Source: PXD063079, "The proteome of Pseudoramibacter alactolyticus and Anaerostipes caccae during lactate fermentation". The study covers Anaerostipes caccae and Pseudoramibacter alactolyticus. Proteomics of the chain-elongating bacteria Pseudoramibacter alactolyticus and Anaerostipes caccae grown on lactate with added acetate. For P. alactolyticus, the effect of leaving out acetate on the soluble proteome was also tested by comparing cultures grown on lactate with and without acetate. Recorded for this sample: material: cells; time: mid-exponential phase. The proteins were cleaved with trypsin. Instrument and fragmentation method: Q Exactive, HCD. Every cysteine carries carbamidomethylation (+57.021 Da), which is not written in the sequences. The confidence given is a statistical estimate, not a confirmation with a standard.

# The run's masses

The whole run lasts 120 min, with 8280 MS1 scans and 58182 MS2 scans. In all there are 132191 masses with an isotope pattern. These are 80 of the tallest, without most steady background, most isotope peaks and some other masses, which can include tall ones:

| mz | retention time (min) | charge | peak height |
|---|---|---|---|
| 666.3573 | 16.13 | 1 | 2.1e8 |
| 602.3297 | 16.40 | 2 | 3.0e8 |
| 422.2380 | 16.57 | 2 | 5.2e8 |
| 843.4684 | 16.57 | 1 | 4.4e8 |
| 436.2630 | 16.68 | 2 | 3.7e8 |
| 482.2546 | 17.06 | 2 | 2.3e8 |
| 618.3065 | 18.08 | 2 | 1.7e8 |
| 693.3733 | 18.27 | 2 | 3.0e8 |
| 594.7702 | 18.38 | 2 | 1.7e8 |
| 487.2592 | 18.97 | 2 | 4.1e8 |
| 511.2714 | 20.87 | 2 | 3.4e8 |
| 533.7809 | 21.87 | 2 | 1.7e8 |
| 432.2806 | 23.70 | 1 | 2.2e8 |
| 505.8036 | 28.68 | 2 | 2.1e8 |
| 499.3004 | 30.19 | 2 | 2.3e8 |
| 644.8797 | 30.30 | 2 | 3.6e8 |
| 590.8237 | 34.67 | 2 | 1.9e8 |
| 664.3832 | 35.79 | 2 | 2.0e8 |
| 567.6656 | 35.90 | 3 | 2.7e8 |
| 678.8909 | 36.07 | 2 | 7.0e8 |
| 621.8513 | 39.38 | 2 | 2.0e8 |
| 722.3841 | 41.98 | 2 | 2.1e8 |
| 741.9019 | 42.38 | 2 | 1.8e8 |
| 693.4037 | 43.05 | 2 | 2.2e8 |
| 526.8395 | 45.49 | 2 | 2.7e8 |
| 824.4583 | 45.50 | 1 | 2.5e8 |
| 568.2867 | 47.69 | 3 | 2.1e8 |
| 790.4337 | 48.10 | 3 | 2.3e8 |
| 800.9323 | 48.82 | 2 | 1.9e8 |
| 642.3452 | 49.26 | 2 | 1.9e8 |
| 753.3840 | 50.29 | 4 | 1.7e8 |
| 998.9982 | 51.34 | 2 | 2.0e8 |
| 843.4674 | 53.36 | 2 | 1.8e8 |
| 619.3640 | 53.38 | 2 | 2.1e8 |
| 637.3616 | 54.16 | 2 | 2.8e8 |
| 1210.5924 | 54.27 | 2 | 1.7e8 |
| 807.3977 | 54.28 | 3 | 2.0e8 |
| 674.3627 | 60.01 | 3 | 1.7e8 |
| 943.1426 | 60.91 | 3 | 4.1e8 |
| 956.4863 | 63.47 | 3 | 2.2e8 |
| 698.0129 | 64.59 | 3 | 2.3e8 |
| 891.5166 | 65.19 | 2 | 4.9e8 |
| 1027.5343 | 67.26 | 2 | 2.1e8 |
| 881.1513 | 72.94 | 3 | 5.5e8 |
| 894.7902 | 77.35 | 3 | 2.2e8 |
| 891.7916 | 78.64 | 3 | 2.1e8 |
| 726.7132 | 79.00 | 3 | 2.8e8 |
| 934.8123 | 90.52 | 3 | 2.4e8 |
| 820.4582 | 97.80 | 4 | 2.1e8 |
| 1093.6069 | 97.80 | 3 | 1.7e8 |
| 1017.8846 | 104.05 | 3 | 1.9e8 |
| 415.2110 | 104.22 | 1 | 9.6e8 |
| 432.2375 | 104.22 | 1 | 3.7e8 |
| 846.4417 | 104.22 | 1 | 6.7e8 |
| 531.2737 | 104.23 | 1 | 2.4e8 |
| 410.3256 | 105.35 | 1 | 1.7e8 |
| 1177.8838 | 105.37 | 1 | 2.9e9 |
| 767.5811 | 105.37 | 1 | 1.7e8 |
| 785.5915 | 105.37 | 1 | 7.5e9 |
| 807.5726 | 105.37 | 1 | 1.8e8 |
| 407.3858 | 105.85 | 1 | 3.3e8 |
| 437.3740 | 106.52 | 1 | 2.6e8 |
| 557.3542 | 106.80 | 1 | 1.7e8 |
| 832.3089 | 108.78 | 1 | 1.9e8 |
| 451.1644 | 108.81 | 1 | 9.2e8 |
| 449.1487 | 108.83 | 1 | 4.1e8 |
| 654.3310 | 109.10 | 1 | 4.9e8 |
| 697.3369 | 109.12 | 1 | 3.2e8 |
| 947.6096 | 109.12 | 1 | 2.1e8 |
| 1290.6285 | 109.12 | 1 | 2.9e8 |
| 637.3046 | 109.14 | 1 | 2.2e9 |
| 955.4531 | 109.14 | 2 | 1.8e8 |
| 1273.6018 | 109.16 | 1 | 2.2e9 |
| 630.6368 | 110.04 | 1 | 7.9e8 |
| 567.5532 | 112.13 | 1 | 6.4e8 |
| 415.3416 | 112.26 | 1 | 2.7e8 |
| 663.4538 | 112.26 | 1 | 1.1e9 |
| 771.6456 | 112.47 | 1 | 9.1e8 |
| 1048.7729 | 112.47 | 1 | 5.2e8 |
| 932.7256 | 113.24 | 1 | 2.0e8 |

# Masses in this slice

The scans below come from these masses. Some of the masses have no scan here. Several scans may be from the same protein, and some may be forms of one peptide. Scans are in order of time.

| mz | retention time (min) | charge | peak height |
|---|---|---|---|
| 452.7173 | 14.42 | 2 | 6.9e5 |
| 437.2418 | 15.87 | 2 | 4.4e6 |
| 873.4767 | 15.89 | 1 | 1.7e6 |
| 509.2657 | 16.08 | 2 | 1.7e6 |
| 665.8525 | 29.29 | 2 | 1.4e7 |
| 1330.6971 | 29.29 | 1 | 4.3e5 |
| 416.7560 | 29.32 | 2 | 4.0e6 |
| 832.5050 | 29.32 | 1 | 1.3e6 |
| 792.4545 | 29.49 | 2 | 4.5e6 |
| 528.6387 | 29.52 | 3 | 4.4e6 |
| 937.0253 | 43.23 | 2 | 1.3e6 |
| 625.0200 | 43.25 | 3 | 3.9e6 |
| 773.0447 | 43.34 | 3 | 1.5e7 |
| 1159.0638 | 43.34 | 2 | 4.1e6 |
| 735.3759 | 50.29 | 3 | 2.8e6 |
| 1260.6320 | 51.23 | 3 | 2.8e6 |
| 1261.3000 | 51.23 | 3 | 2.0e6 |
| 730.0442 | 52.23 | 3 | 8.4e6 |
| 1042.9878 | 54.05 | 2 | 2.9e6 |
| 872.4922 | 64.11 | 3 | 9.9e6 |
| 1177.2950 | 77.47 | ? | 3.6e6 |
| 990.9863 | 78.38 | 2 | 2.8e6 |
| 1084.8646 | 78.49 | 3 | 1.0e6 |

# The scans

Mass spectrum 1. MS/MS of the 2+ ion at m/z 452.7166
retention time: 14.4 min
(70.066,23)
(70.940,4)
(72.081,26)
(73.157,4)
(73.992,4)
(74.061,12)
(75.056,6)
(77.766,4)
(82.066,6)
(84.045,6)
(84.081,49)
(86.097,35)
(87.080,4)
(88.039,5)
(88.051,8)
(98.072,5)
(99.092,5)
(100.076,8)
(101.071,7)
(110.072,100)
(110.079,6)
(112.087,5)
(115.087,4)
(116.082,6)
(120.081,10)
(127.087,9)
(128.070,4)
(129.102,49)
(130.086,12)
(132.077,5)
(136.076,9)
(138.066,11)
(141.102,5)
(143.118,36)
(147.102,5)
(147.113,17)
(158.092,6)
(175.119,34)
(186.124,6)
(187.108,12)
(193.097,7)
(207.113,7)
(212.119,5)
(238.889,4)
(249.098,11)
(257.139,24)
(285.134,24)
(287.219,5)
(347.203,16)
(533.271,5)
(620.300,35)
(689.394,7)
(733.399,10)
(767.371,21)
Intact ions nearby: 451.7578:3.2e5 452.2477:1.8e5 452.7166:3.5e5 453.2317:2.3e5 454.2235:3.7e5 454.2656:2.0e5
Best candidate: HFSADATR, probability 98%
Source protein: PTS system, glucose-like IIB component (HMP0721_1364, E6MH79)
What each peak is: {"imm. T": 74.061, "imm. D": 88.039, "imm. H": 110.072, "imm. R-NH3": 112.087, "imm. F": 120.081, "y1-NH3": 158.092, "y1": 175.119, "a2": 257.139, "b2": 285.134, "y3": 347.203, "y5": 533.271, "y6": 620.300, "y7": 767.371}

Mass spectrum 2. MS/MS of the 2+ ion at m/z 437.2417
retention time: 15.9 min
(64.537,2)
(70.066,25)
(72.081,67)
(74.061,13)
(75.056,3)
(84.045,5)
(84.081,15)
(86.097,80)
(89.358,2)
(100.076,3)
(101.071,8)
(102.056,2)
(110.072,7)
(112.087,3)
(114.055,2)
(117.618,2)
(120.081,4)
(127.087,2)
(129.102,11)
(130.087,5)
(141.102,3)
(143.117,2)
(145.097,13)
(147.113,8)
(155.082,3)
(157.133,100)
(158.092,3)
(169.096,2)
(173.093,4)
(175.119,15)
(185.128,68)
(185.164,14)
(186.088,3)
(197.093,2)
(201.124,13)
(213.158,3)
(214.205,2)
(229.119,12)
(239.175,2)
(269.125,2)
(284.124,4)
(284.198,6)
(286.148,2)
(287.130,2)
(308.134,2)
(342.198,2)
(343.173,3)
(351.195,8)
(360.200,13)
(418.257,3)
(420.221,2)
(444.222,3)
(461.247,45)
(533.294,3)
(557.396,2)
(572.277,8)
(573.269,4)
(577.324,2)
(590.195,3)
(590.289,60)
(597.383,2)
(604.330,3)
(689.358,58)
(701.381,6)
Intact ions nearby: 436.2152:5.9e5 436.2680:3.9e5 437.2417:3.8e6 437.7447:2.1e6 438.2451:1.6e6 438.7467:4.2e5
Best candidate: ALVETGQR, probability 85%
Source protein: PTS system, glucose-like IIB component (HMP0721_1364, E6MH79)
What each peak is: {"imm. V": 72.081, "imm. T": 74.061, "imm. E-H2O": 84.045, "imm. L/I": 86.097, "imm. Q": 101.071, "imm. E": 102.056, "imm. R-NH3": 112.087, "a2": 157.133, "y1-NH3": 158.092, "y1": 175.119, "b2": 185.128, "int. LV-CO": 185.164, "int. GQ": 186.088, "int. VE-CO": 201.124, "int. LV": 213.158, "int. VE": 229.119, "b3": 284.198, "y2-NH3": 286.148, "y3-NH3": 343.173, "y3": 360.200, "y4-NH3": 444.222, "y4": 461.247, "y5-H2O": 572.277, "y5": 590.289, "y6": 689.358}

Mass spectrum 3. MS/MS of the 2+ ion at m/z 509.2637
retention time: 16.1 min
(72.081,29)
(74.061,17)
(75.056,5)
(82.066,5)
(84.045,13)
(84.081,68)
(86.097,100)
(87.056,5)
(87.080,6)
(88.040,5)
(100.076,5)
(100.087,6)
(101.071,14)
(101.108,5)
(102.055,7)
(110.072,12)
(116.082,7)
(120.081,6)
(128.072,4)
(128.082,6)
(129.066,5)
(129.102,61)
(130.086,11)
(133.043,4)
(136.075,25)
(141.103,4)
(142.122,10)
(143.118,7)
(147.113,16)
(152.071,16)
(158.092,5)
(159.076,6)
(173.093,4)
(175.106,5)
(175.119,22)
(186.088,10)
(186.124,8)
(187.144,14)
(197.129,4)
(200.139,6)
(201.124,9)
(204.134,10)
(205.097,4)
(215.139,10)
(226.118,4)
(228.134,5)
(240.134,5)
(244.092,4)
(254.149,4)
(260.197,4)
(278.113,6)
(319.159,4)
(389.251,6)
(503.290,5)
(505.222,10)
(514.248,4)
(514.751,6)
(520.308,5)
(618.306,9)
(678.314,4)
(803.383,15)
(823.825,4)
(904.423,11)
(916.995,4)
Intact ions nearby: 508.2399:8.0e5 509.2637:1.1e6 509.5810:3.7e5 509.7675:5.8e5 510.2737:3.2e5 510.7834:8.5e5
Best candidate: ITGQIDADGK, probability 95%
Source protein: PTS system, glucose-like IIB component (HMP0721_1364, E6MH79)
What each peak is: {"imm. T": 74.061, "imm. Q-NH3": 84.045, "imm. K-NH3": 84.081, "imm. L/I": 86.097, "imm. D": 88.040, "imm. Q": 101.071, "imm. K": 101.108, "y1-H2O": 129.102, "y1-NH3": 130.086, "y1": 147.113, "y2-H2O": 186.124, "a2": 187.144, "b2-H2O": 197.129, "y2": 204.134, "b2": 215.139, "int. ADG": 244.092, "b3-H2O": 254.149, "y3": 319.159, "y5": 505.222, "y6": 618.306, "y8": 803.383, "y9": 904.423}

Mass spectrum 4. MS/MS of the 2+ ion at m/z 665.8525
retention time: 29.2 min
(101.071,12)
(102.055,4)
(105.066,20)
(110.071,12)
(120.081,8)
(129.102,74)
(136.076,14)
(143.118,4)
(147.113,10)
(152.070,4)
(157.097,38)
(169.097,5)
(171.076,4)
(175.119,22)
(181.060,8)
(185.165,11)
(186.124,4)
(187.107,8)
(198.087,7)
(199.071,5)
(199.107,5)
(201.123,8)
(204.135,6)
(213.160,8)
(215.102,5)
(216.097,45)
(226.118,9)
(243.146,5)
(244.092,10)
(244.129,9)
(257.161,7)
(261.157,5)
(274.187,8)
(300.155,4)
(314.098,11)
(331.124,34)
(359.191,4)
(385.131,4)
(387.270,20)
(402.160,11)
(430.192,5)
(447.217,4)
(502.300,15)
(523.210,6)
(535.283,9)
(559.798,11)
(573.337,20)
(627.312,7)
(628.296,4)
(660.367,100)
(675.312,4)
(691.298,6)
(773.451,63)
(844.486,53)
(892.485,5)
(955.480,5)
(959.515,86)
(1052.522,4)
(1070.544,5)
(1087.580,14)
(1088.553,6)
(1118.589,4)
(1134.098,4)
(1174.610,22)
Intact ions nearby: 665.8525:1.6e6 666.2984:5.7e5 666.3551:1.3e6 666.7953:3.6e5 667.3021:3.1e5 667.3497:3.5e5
Best candidate: GVSQDALSADIVR, probability 99%
Source protein: PTS system, glucose-like IIB component (HMP0721_1364, E6MH79)
What each peak is: {"imm. Q": 101.071, "a2": 129.102, "b2": 157.097, "int. VS-H2O": 169.097, "y1": 175.119, "int. IV-CO": 185.165, "int. VS": 187.107, "int. SQ-H2O": 198.087, "int. LS": 201.123, "int. IV": 213.160, "int. SQ": 216.097, "b3-H2O": 226.118, "int. QD": 244.092, "b3": 244.129, "y2-NH3": 257.161, "y2": 274.187, "int. DAL": 300.155, "int. SQD": 331.124, "y3": 387.270, "int. SQDA": 402.160, "int. VSQD": 430.192, "y4": 502.300, "y10-H2O++": 535.283, "y5": 573.337, "y6": 660.367, "y7": 773.451, "y8": 844.486, "y9": 959.515, "y10-NH3": 1070.544, "y10": 1087.580, "y11": 1174.610}

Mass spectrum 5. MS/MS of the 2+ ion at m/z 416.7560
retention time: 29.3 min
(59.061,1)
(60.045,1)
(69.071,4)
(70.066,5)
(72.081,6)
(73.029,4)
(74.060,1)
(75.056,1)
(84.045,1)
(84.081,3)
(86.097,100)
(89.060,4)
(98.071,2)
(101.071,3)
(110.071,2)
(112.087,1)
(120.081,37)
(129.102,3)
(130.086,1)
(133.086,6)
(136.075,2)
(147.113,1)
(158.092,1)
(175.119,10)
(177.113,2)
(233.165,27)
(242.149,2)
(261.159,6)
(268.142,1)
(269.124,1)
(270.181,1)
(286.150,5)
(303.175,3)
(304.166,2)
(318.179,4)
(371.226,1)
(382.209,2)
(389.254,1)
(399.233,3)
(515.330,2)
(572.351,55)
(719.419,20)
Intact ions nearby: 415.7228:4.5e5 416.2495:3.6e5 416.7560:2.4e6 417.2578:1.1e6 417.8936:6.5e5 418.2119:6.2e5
Best candidate: IFGVLQR, probability 90%
Source protein: PTS system, glucose-like IIB component (HMP0721_1364, E6MH79)
What each peak is: {"imm. V": 72.081, "imm. Q-NH3": 84.045, "imm. L/I": 86.097, "imm. Q": 101.071, "imm. R-NH3": 112.087, "imm. F": 120.081, "y1-NH3": 158.092, "y1": 175.119, "a2": 233.165, "int. LQ": 242.149, "b2": 261.159, "int. GVL": 270.181, "y2-NH3": 286.150, "y2": 303.175, "int. FGV": 304.166, "b3": 318.179, "b4-H2O": 399.233, "y4": 515.330, "y5": 572.351, "y6": 719.419}

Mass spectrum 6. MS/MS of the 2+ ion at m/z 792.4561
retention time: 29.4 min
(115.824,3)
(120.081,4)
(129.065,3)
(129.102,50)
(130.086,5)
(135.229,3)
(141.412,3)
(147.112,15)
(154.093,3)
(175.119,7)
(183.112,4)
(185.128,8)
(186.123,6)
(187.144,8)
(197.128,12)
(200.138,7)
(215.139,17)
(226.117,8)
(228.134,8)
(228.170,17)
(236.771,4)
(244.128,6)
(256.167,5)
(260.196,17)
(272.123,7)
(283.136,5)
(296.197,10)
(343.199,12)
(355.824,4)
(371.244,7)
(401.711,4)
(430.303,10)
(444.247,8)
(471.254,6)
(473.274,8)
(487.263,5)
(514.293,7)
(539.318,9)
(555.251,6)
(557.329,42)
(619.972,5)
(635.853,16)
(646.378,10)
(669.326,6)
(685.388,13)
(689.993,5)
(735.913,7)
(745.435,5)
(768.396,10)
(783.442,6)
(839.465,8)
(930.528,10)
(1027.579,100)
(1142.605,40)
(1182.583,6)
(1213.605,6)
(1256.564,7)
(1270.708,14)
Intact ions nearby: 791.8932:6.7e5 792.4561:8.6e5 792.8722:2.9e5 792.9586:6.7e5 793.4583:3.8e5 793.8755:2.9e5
Best candidate: ITVKDPGQVTDAVLK, probability 99%
Source protein: PTS system, glucose-like IIB component (HMP0721_1364, E6MH79)
What each peak is: {"y1-H2O": 129.102, "y1-NH3": 130.086, "y1": 147.112, "a2": 187.144, "b2-H2O": 197.128, "int. QV-CO": 200.138, "b2": 215.139, "int. QV": 228.134, "int. VK": 228.170, "int. KD": 244.128, "y2": 260.196, "b3-H2O": 296.197, "int. VKD": 343.199, "y4": 430.303, "int. TVKD": 444.247, "y10++": 514.293, "b5-H2O": 539.318, "b5": 557.329, "y12++": 635.853, "y6": 646.378, "y13++": 685.388, "y14++": 735.913, "p-H2O++": 783.442, "b8": 839.465, "y9": 930.528, "y10": 1027.579, "y11": 1142.605, "y12": 1270.708}

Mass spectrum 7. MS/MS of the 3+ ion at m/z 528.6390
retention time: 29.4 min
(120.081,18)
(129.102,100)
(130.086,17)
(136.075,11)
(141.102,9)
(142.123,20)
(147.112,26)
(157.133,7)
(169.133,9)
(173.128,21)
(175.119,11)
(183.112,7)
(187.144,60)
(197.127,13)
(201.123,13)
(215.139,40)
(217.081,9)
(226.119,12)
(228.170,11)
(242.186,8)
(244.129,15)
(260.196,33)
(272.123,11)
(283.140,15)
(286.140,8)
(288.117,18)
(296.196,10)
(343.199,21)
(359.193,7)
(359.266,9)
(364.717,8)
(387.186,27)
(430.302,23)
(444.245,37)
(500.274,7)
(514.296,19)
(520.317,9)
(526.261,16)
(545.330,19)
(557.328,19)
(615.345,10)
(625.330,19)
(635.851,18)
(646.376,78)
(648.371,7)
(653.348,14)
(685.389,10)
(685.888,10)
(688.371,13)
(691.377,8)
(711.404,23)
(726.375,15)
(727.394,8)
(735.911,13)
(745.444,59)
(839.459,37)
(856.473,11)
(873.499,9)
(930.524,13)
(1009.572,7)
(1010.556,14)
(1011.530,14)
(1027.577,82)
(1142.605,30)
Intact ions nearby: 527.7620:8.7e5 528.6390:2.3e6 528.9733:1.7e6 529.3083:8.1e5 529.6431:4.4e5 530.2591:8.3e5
The same neutral mass as scan 6, at another charge and at about the same time. Shared peaks include scan 6's y6, y9, y10, y10++, y11, y12++, y13++ and y14++.
Best candidate: ITVKDPGQVTDAVLK, probability 99%
Source protein: PTS system, glucose-like IIB component (HMP0721_1364, E6MH79)
What each peak is: {"y1-H2O": 129.102, "y1-NH3": 130.086, "y1": 147.112, "int. TV-CO": 173.128, "int. TV-H2O": 183.112, "a2": 187.144, "b2-H2O": 197.127, "int. TV": 201.123, "b2": 215.139, "int. TD": 217.081, "int. VK": 228.170, "y2-H2O": 242.186, "int. KD": 244.129, "y2": 260.196, "int. PGQ": 283.140, "int. DAV": 286.140, "int. TDA": 288.117, "b3-H2O": 296.196, "int. VKD": 343.199, "y3": 359.266, "int. VTDA": 387.186, "y4": 430.302, "int. TVKD": 444.245, "y10++": 514.296, "y5": 545.330, "b5": 557.328, "y12++": 635.851, "y6": 646.376, "y13++": 685.389, "y13++ M+1": 685.888, "b7": 711.404, "y14-NH3++": 727.394, "y14++": 735.911, "y7": 745.444, "b8": 839.459, "y8-NH3": 856.473, "y8": 873.499, "y9": 930.524, "y10-H2O": 1009.572, "y10-NH3": 1010.556, "y10": 1027.577, "y11": 1142.605}

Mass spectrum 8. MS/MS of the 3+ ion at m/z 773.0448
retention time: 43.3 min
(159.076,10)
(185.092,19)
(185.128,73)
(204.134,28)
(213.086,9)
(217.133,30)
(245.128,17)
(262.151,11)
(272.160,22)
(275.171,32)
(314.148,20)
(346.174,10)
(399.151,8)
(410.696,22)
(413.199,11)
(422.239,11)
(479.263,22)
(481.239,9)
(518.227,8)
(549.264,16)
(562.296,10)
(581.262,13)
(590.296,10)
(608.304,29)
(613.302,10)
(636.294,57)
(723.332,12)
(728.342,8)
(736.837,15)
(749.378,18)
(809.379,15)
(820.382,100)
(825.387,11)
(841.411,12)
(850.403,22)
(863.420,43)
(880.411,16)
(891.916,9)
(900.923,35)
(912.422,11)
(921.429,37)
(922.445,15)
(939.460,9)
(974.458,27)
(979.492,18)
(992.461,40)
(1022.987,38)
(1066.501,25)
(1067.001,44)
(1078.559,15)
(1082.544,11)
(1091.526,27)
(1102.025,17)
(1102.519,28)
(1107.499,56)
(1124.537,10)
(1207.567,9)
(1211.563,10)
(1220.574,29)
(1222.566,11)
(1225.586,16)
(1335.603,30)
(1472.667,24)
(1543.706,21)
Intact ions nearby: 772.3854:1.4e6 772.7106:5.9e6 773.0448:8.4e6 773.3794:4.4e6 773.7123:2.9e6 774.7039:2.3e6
Best candidate: IASPFTGVAHDLGETPDEGFAGK picked at isotope +1, probability 99%
Source protein: PTS system, glucose-like IIB component (HMP0721_1364, E6MH79)
What each peak is: {"int. AS": 159.076, "int. SP": 185.092, "b2": 185.128, "y2": 204.134, "int. PD": 213.086, "int. PF-CO": 217.133, "int. PF": 245.128, "b3": 272.160, "y3": 275.171, "int. PFT": 346.174, "int. PDEG": 399.151, "y8++": 410.696, "y4": 422.239, "y5": 479.263, "y6-H2O": 590.296, "y6": 608.304, "y7": 723.332, "y14++": 736.837, "y8": 820.382, "y17++": 850.403, "y18-H2O++": 891.916, "y18++": 900.923, "y9": 921.429, "y19++": 974.458, "y20++": 1022.987, "y21++": 1066.501, "y21++ M+1": 1067.001, "y22++": 1102.025, "y22++ M+1": 1102.519, "y11": 1107.499, "y12": 1220.574, "y13": 1335.603, "y14": 1472.667, "y15": 1543.706}

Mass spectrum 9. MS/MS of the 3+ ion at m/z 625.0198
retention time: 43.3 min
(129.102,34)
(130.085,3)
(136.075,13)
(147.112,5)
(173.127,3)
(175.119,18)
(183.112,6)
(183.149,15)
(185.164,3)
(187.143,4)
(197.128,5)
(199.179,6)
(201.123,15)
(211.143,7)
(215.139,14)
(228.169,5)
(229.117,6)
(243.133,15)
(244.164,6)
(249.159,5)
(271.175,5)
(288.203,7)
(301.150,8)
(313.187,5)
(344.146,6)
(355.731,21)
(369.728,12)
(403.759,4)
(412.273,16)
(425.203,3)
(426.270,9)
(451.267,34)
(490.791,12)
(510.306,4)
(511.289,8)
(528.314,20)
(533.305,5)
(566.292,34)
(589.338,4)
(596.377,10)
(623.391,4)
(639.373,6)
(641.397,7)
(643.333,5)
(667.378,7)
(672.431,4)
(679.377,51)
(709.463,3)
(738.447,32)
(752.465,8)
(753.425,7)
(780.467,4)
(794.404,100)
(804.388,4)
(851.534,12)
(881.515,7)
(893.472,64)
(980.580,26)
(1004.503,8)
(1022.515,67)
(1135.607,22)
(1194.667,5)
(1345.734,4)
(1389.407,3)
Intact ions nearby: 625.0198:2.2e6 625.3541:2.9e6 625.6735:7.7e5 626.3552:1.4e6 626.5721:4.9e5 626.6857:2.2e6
Best candidate: VKKGDPLLEVDLDYLR, probability 98%
Source protein: PTS system, glucose-like IIB component (HMP0721_1364, E6MH79)
What each peak is: {"imm. Y": 136.075, "y1": 175.119, "int. EV-CO": 201.123, "b2-NH3": 211.143, "int. LE-CO": 215.139, "b2": 228.169, "int. EV": 229.117, "int. LE": 243.133, "y2-NH3": 271.175, "y2": 288.203, "int. KGD": 301.150, "b6++": 313.187, "int. EVD": 344.146, "b7++": 369.728, "b8++": 426.270, "y3": 451.267, "b9++": 490.791, "b5-H2O": 510.306, "b5-NH3": 511.289, "b5": 528.314, "y4": 566.292, "y5": 679.377, "b7": 738.447, "y6": 794.404, "b8": 851.534, "y7": 893.472, "b9": 980.580, "y8-H2O": 1004.503, "y8": 1022.515, "y9": 1135.607, "b11": 1194.667, "y11": 1345.734}

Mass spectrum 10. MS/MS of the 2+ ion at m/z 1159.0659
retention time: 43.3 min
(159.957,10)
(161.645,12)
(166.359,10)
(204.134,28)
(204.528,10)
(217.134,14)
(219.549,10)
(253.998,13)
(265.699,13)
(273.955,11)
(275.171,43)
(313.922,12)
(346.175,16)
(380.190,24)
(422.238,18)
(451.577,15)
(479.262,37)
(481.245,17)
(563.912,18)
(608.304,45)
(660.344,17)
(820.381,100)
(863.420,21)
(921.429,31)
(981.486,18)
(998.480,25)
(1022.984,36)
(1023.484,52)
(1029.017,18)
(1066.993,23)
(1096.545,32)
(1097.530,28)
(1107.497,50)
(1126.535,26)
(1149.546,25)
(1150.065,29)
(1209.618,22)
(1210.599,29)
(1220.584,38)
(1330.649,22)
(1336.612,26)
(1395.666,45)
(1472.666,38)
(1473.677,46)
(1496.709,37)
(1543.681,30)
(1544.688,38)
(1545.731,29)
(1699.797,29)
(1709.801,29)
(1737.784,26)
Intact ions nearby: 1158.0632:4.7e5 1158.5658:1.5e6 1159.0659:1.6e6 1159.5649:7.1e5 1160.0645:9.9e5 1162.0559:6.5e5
Best candidate: IASPFTGVAHDLGETPDEGFAGK picked at isotope +1, probability 99%
Source protein: PTS system, glucose-like IIB component (HMP0721_1364, E6MH79)
What each peak is: {"y2": 204.134, "y3": 275.171, "int. PFT": 346.175, "y4": 422.238, "y5": 479.262, "y6": 608.304, "y8": 820.381, "y9": 921.429, "y20++": 1022.984, "y20++ M+1": 1023.484, "b11": 1096.545, "y11": 1107.497, "p-H2O++": 1149.546, "p-NH3++": 1150.065, "b12": 1209.618, "y12": 1220.584, "b14": 1395.666, "y14": 1472.666, "y14 M+1": 1473.677, "b15": 1496.709, "y15": 1543.681, "y15 M+1": 1544.688, "y17": 1699.797}

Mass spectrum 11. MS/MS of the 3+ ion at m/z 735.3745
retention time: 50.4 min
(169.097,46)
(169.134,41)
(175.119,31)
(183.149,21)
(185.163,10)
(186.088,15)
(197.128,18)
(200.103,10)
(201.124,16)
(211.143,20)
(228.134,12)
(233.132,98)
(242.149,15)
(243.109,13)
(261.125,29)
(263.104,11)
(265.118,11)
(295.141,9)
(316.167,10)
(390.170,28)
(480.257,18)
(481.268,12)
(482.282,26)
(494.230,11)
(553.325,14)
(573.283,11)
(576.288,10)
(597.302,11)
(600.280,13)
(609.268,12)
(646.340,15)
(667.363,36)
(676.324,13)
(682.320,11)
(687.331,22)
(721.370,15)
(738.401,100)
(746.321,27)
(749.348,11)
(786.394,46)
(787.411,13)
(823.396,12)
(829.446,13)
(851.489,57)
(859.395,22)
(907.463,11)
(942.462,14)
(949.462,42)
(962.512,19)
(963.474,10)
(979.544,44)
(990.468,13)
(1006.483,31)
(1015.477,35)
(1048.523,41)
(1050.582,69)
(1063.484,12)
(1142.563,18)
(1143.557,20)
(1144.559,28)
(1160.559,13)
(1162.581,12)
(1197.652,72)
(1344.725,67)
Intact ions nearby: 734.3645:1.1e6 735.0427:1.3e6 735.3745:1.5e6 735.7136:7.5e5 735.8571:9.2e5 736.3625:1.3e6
Best candidate: M(+15.99)IEGGQNIFFAQLANAGHIR picked at isotope +1, probability 99%
Source protein: PTS system, glucose-like IIB component (HMP0721_1364, E6MH79)
What each peak is: {"y1": 175.119, "int. GQ": 186.088, "b2-CH4SO": 197.128, "int. AQ": 200.103, "int. NI": 228.134, "a2": 233.132, "int. QL": 242.149, "int. QN": 243.109, "b2": 261.125, "b3": 390.170, "y4": 482.282, "y5": 553.325, "y6": 667.363, "b7-CH4SO": 682.320, "y7-NH3": 721.370, "y7": 738.401, "b7": 746.321, "y8": 851.489, "b8": 859.395, "y17++": 907.463, "b18-H2O++": 949.462, "y9-NH3": 962.512, "y18-NH3++": 963.474, "y9": 979.544, "b9": 1006.483, "y10": 1050.582, "y11": 1197.652, "y12": 1344.725}

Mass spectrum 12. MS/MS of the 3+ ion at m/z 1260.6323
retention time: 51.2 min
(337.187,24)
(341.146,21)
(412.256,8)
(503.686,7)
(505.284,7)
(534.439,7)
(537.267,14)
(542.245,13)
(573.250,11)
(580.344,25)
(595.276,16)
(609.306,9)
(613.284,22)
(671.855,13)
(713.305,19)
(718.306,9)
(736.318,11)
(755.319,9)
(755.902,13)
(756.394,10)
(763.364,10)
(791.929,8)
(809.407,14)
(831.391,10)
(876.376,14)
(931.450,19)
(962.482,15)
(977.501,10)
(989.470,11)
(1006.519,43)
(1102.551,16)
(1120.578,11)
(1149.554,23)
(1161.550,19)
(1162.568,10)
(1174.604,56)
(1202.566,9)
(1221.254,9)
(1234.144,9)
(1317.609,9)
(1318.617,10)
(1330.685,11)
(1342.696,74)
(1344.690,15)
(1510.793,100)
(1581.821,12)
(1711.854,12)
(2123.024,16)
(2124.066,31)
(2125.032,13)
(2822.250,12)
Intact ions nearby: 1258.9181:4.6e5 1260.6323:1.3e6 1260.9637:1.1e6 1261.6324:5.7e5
Best candidate: SNLEEYLLSAPDQPVPVSEEAPAPAPAPEEAPAPAPK picked at isotope +1, probability 90%
Source protein: PTS system, glucose-like IIB component (HMP0721_1364, E6MH79)
What each peak is: {"int. APAP": 337.187, "int. PDQ": 341.146, "y4": 412.256, "int. PDQPV": 537.267, "int. PVSEE": 542.245, "b5": 573.250, "y6": 580.344, "int. PVSEEA": 613.284, "y14++": 671.855, "b6-H2O": 718.306, "b6": 736.318, "y16++": 755.902, "b7-H2O": 831.391, "b8": 962.482, "y10": 1006.519, "b10-H2O": 1102.551, "y12": 1174.604, "y14": 1342.696, "y16": 1510.793, "y17": 1581.821, "y22": 2123.024}

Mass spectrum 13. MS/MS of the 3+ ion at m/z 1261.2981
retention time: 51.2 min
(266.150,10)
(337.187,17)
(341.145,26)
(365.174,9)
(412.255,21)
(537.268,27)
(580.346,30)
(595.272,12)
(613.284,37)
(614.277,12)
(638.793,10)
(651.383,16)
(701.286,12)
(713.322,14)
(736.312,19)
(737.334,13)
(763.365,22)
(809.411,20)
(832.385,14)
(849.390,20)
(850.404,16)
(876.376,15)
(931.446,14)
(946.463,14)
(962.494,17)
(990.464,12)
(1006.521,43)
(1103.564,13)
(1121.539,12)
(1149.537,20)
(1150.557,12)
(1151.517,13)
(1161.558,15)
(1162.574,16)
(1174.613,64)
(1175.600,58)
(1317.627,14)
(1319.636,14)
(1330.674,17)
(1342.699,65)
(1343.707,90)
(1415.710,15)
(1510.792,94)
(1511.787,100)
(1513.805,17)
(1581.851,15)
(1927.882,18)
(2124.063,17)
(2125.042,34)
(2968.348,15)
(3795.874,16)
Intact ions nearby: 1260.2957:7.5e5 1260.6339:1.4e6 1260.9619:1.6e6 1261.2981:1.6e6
Best candidate: SNLEEYLLSAPDQPVPVSEEAPAPAPAPEEAPAPAPK picked at isotope +3, probability 85% or SNLEEYLLSAPDQ(+0.98)PVPVSEEAPAPAPAPEEAPAPAPK picked at isotope +2, probability 5%
Source protein: PTS system, glucose-like IIB component (HMP0721_1364, E6MH79)
What each peak is, taking the likeliest candidate: {"int. PAP": 266.150, "int. APAP": 337.187, "int. PDQ": 341.145, "y4": 412.255, "int. PDQPV": 537.268, "y6": 580.346, "int. PAPEEA": 595.272, "int. PVSEEA": 613.284, "y7": 651.383, "b6": 736.312, "b8": 962.494, "y10": 1006.521, "y12": 1174.613, "y14": 1342.699, "y14 M+1": 1343.707, "y16": 1510.792, "y16 M+1": 1511.787}

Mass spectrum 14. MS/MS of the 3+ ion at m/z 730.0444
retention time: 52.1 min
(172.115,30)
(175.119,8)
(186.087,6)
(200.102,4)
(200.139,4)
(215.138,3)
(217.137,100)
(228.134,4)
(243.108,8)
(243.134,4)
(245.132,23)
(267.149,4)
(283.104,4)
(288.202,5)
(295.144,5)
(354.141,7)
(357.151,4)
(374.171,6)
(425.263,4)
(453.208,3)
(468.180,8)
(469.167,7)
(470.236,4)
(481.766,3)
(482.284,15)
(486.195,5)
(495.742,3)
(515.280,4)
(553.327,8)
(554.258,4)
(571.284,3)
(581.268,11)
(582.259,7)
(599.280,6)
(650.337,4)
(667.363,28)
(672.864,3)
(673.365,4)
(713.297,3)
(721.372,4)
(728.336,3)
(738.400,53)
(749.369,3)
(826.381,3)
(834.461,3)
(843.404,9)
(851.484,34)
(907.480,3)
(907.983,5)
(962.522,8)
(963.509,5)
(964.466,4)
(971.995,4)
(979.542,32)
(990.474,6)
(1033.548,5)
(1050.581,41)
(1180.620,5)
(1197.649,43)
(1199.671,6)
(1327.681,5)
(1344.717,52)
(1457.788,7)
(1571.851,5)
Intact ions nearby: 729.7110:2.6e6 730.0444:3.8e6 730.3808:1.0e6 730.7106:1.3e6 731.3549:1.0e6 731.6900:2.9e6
Best candidate: MIEGGQNIFFAQLANAGHIR picked at isotope +1, probability 99%
Source protein: PTS system, glucose-like IIB component (HMP0721_1364, E6MH79)
What each peak is: {"y1": 175.119, "int. GQ": 186.087, "int. AQ": 200.102, "int. NI-CO": 200.139, "int. IE-CO": 215.138, "a2": 217.137, "int. NI": 228.134, "int. QN": 243.108, "int. IE": 243.134, "b2": 245.132, "int. FF-CO": 267.149, "y2": 288.202, "int. FF": 295.144, "int. GGQN": 357.151, "b3": 374.171, "y3": 425.263, "y9-NH3++": 481.766, "y4": 482.284, "y5": 553.327, "y6-NH3": 650.337, "y6": 667.363, "y12++": 672.864, "y12++ M+1": 673.365, "b7-NH3": 713.297, "y7-NH3": 721.372, "y7": 738.400, "b8-NH3": 826.381, "y8-NH3": 834.461, "b8": 843.404, "y8": 851.484, "y17++": 907.480, "y17++ M+1": 907.983, "y9-NH3": 962.522, "y18++": 971.995, "y9": 979.542, "b9": 990.474, "y10-NH3": 1033.548, "y10": 1050.581, "y11-NH3": 1180.620, "y11": 1197.649, "y12-NH3": 1327.681, "y12": 1344.717, "y13": 1457.788, "y14": 1571.851}

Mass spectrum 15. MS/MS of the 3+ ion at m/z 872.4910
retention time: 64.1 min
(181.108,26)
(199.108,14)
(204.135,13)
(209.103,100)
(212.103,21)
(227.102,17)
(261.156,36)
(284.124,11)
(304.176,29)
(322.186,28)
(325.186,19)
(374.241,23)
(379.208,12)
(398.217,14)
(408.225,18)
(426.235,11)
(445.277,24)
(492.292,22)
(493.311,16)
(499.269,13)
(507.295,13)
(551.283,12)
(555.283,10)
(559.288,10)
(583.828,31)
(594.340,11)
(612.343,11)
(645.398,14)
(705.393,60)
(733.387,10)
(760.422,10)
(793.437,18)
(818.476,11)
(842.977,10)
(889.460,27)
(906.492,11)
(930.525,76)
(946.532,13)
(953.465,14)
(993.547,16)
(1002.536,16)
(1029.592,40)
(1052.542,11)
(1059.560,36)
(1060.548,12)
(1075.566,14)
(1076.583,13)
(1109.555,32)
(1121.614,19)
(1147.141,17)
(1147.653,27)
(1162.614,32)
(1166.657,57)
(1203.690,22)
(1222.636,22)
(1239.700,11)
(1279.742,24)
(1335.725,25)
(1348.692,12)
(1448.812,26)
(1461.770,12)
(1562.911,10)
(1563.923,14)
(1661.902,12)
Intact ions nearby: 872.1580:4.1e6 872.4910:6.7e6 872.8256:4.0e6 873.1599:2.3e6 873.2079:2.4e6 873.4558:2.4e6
Best candidate: HAIGLTTDSGVGLLIHVGIDTVALGGK picked at isotope +1, probability 99%
Source protein: PTS system, glucose-like IIB component (HMP0721_1364, E6MH79)
What each peak is: {"a2": 181.108, "y2": 204.135, "b2": 209.103, "y3": 261.156, "b3-H2O": 304.176, "b3": 322.186, "y4": 374.241, "b4": 379.208, "y5": 445.277, "b5": 492.292, "b12++": 555.283, "y12++": 583.828, "y7": 645.398, "y8": 760.422, "b16++": 793.437, "b17++": 842.977, "y10": 930.525, "b10": 953.465, "y11": 1029.592, "b11": 1052.542, "b22-H2O++": 1076.583, "b12": 1109.555, "y24++": 1147.141, "y12": 1166.657, "y25++": 1203.690, "b13": 1222.636, "y13": 1279.742, "b14": 1335.725, "b15": 1448.812, "y16": 1562.911, "y16 M+1": 1563.923}

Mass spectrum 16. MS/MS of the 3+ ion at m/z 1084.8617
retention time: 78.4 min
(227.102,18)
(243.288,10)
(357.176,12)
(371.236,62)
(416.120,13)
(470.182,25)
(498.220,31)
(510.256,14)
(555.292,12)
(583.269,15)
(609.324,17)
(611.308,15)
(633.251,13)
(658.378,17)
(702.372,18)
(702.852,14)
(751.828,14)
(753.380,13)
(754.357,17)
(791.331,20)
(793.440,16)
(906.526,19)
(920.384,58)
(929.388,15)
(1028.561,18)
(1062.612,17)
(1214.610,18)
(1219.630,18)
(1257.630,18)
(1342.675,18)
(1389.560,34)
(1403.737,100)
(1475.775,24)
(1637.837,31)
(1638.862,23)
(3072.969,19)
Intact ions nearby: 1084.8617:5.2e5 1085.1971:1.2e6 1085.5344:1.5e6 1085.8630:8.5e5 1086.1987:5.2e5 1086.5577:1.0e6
Best candidate: IMGDGAM(+15.99)VEPEENILYAPEDGVIALVFDTK, probability 50% or IM(+15.99)GDGAMVEPEENILYAPEDGVIALVFDTK, probability 35%
Source protein: PTS system, glucose-like IIB component (HMP0721_1364, E6MH79)
What each peak is, taking the likeliest candidate: {"int. EP": 227.102, "int. ENI": 357.176, "int. PEDGV": 498.220, "y4": 510.256, "int. PEENI": 583.269, "y5": 609.324, "y13++": 702.372, "b8": 791.331, "y7": 793.440, "y8": 906.526, "b9": 920.384, "y10": 1062.612, "b13": 1389.560, "y13": 1403.737, "y15": 1637.837}

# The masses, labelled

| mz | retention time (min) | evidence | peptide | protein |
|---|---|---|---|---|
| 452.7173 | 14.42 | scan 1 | HFSADATR | PTS system, glucose-like IIB component (E6MH79) |
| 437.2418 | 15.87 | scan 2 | ALVETGQR | PTS system, glucose-like IIB component (E6MH79) |
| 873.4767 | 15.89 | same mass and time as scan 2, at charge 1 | ALVETGQR | PTS system, glucose-like IIB component (E6MH79) |
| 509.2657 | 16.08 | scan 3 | ITGQIDADGK | PTS system, glucose-like IIB component (E6MH79) |
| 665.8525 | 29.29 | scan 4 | GVSQDALSADIVR | PTS system, glucose-like IIB component (E6MH79) |
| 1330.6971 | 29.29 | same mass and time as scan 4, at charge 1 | GVSQDALSADIVR | PTS system, glucose-like IIB component (E6MH79) |
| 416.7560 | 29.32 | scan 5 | IFGVLQR | PTS system, glucose-like IIB component (E6MH79) |
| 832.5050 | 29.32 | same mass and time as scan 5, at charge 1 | IFGVLQR | PTS system, glucose-like IIB component (E6MH79) |
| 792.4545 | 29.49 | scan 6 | ITVKDPGQVTDAVLK | PTS system, glucose-like IIB component (E6MH79) |
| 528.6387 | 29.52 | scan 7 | ITVKDPGQVTDAVLK | PTS system, glucose-like IIB component (E6MH79) |
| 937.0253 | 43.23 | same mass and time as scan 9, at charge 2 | VKKGDPLLEVDLDYLR | PTS system, glucose-like IIB component (E6MH79) |
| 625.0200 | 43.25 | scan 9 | VKKGDPLLEVDLDYLR | PTS system, glucose-like IIB component (E6MH79) |
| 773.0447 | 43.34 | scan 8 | IASPFTGVAHDLGETPDEGFAGK picked at isotope +1 | PTS system, glucose-like IIB component (E6MH79) |
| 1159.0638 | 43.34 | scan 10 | IASPFTGVAHDLGETPDEGFAGK picked at isotope +1 | PTS system, glucose-like IIB component (E6MH79) |
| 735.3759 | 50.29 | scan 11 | M(+15.99)IEGGQNIFFAQLANAGHIR picked at isotope +1 | PTS system, glucose-like IIB component (E6MH79) |
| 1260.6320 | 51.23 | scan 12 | SNLEEYLLSAPDQPVPVSEEAPAPAPAPEEAPAPAPK picked at isotope +1 | PTS system, glucose-like IIB component (E6MH79) |
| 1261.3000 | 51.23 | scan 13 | SNLEEYLLSAPDQPVPVSEEAPAPAPAPEEAPAPAPK picked at isotope +3 | PTS system, glucose-like IIB component (E6MH79) |
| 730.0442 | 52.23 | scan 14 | MIEGGQNIFFAQLANAGHIR picked at isotope +1 | PTS system, glucose-like IIB component (E6MH79) |
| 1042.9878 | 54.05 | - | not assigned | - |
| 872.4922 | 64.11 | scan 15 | HAIGLTTDSGVGLLIHVGIDTVALGGK picked at isotope +1 | PTS system, glucose-like IIB component (E6MH79) |
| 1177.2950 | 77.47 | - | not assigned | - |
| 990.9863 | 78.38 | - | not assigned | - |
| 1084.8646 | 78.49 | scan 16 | IMGDGAM(+15.99)VEPEENILYAPEDGVIALVFDTK (site uncertain) | PTS system, glucose-like IIB component (E6MH79) |

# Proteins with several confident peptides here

- Scans 1, 2, 3, 4, 5, 6, 7, 8, 9, 10, 11, 12, 13, 14, 15 and 16: 12 peptides of PTS system, glucose-like IIB component (HMP0721_1364, E6MH79). These scans cover residues 5-11, 116-125, 264-291, 462-474, 494-508, 535-571, 581-660 and 664-687 of its 734 residues.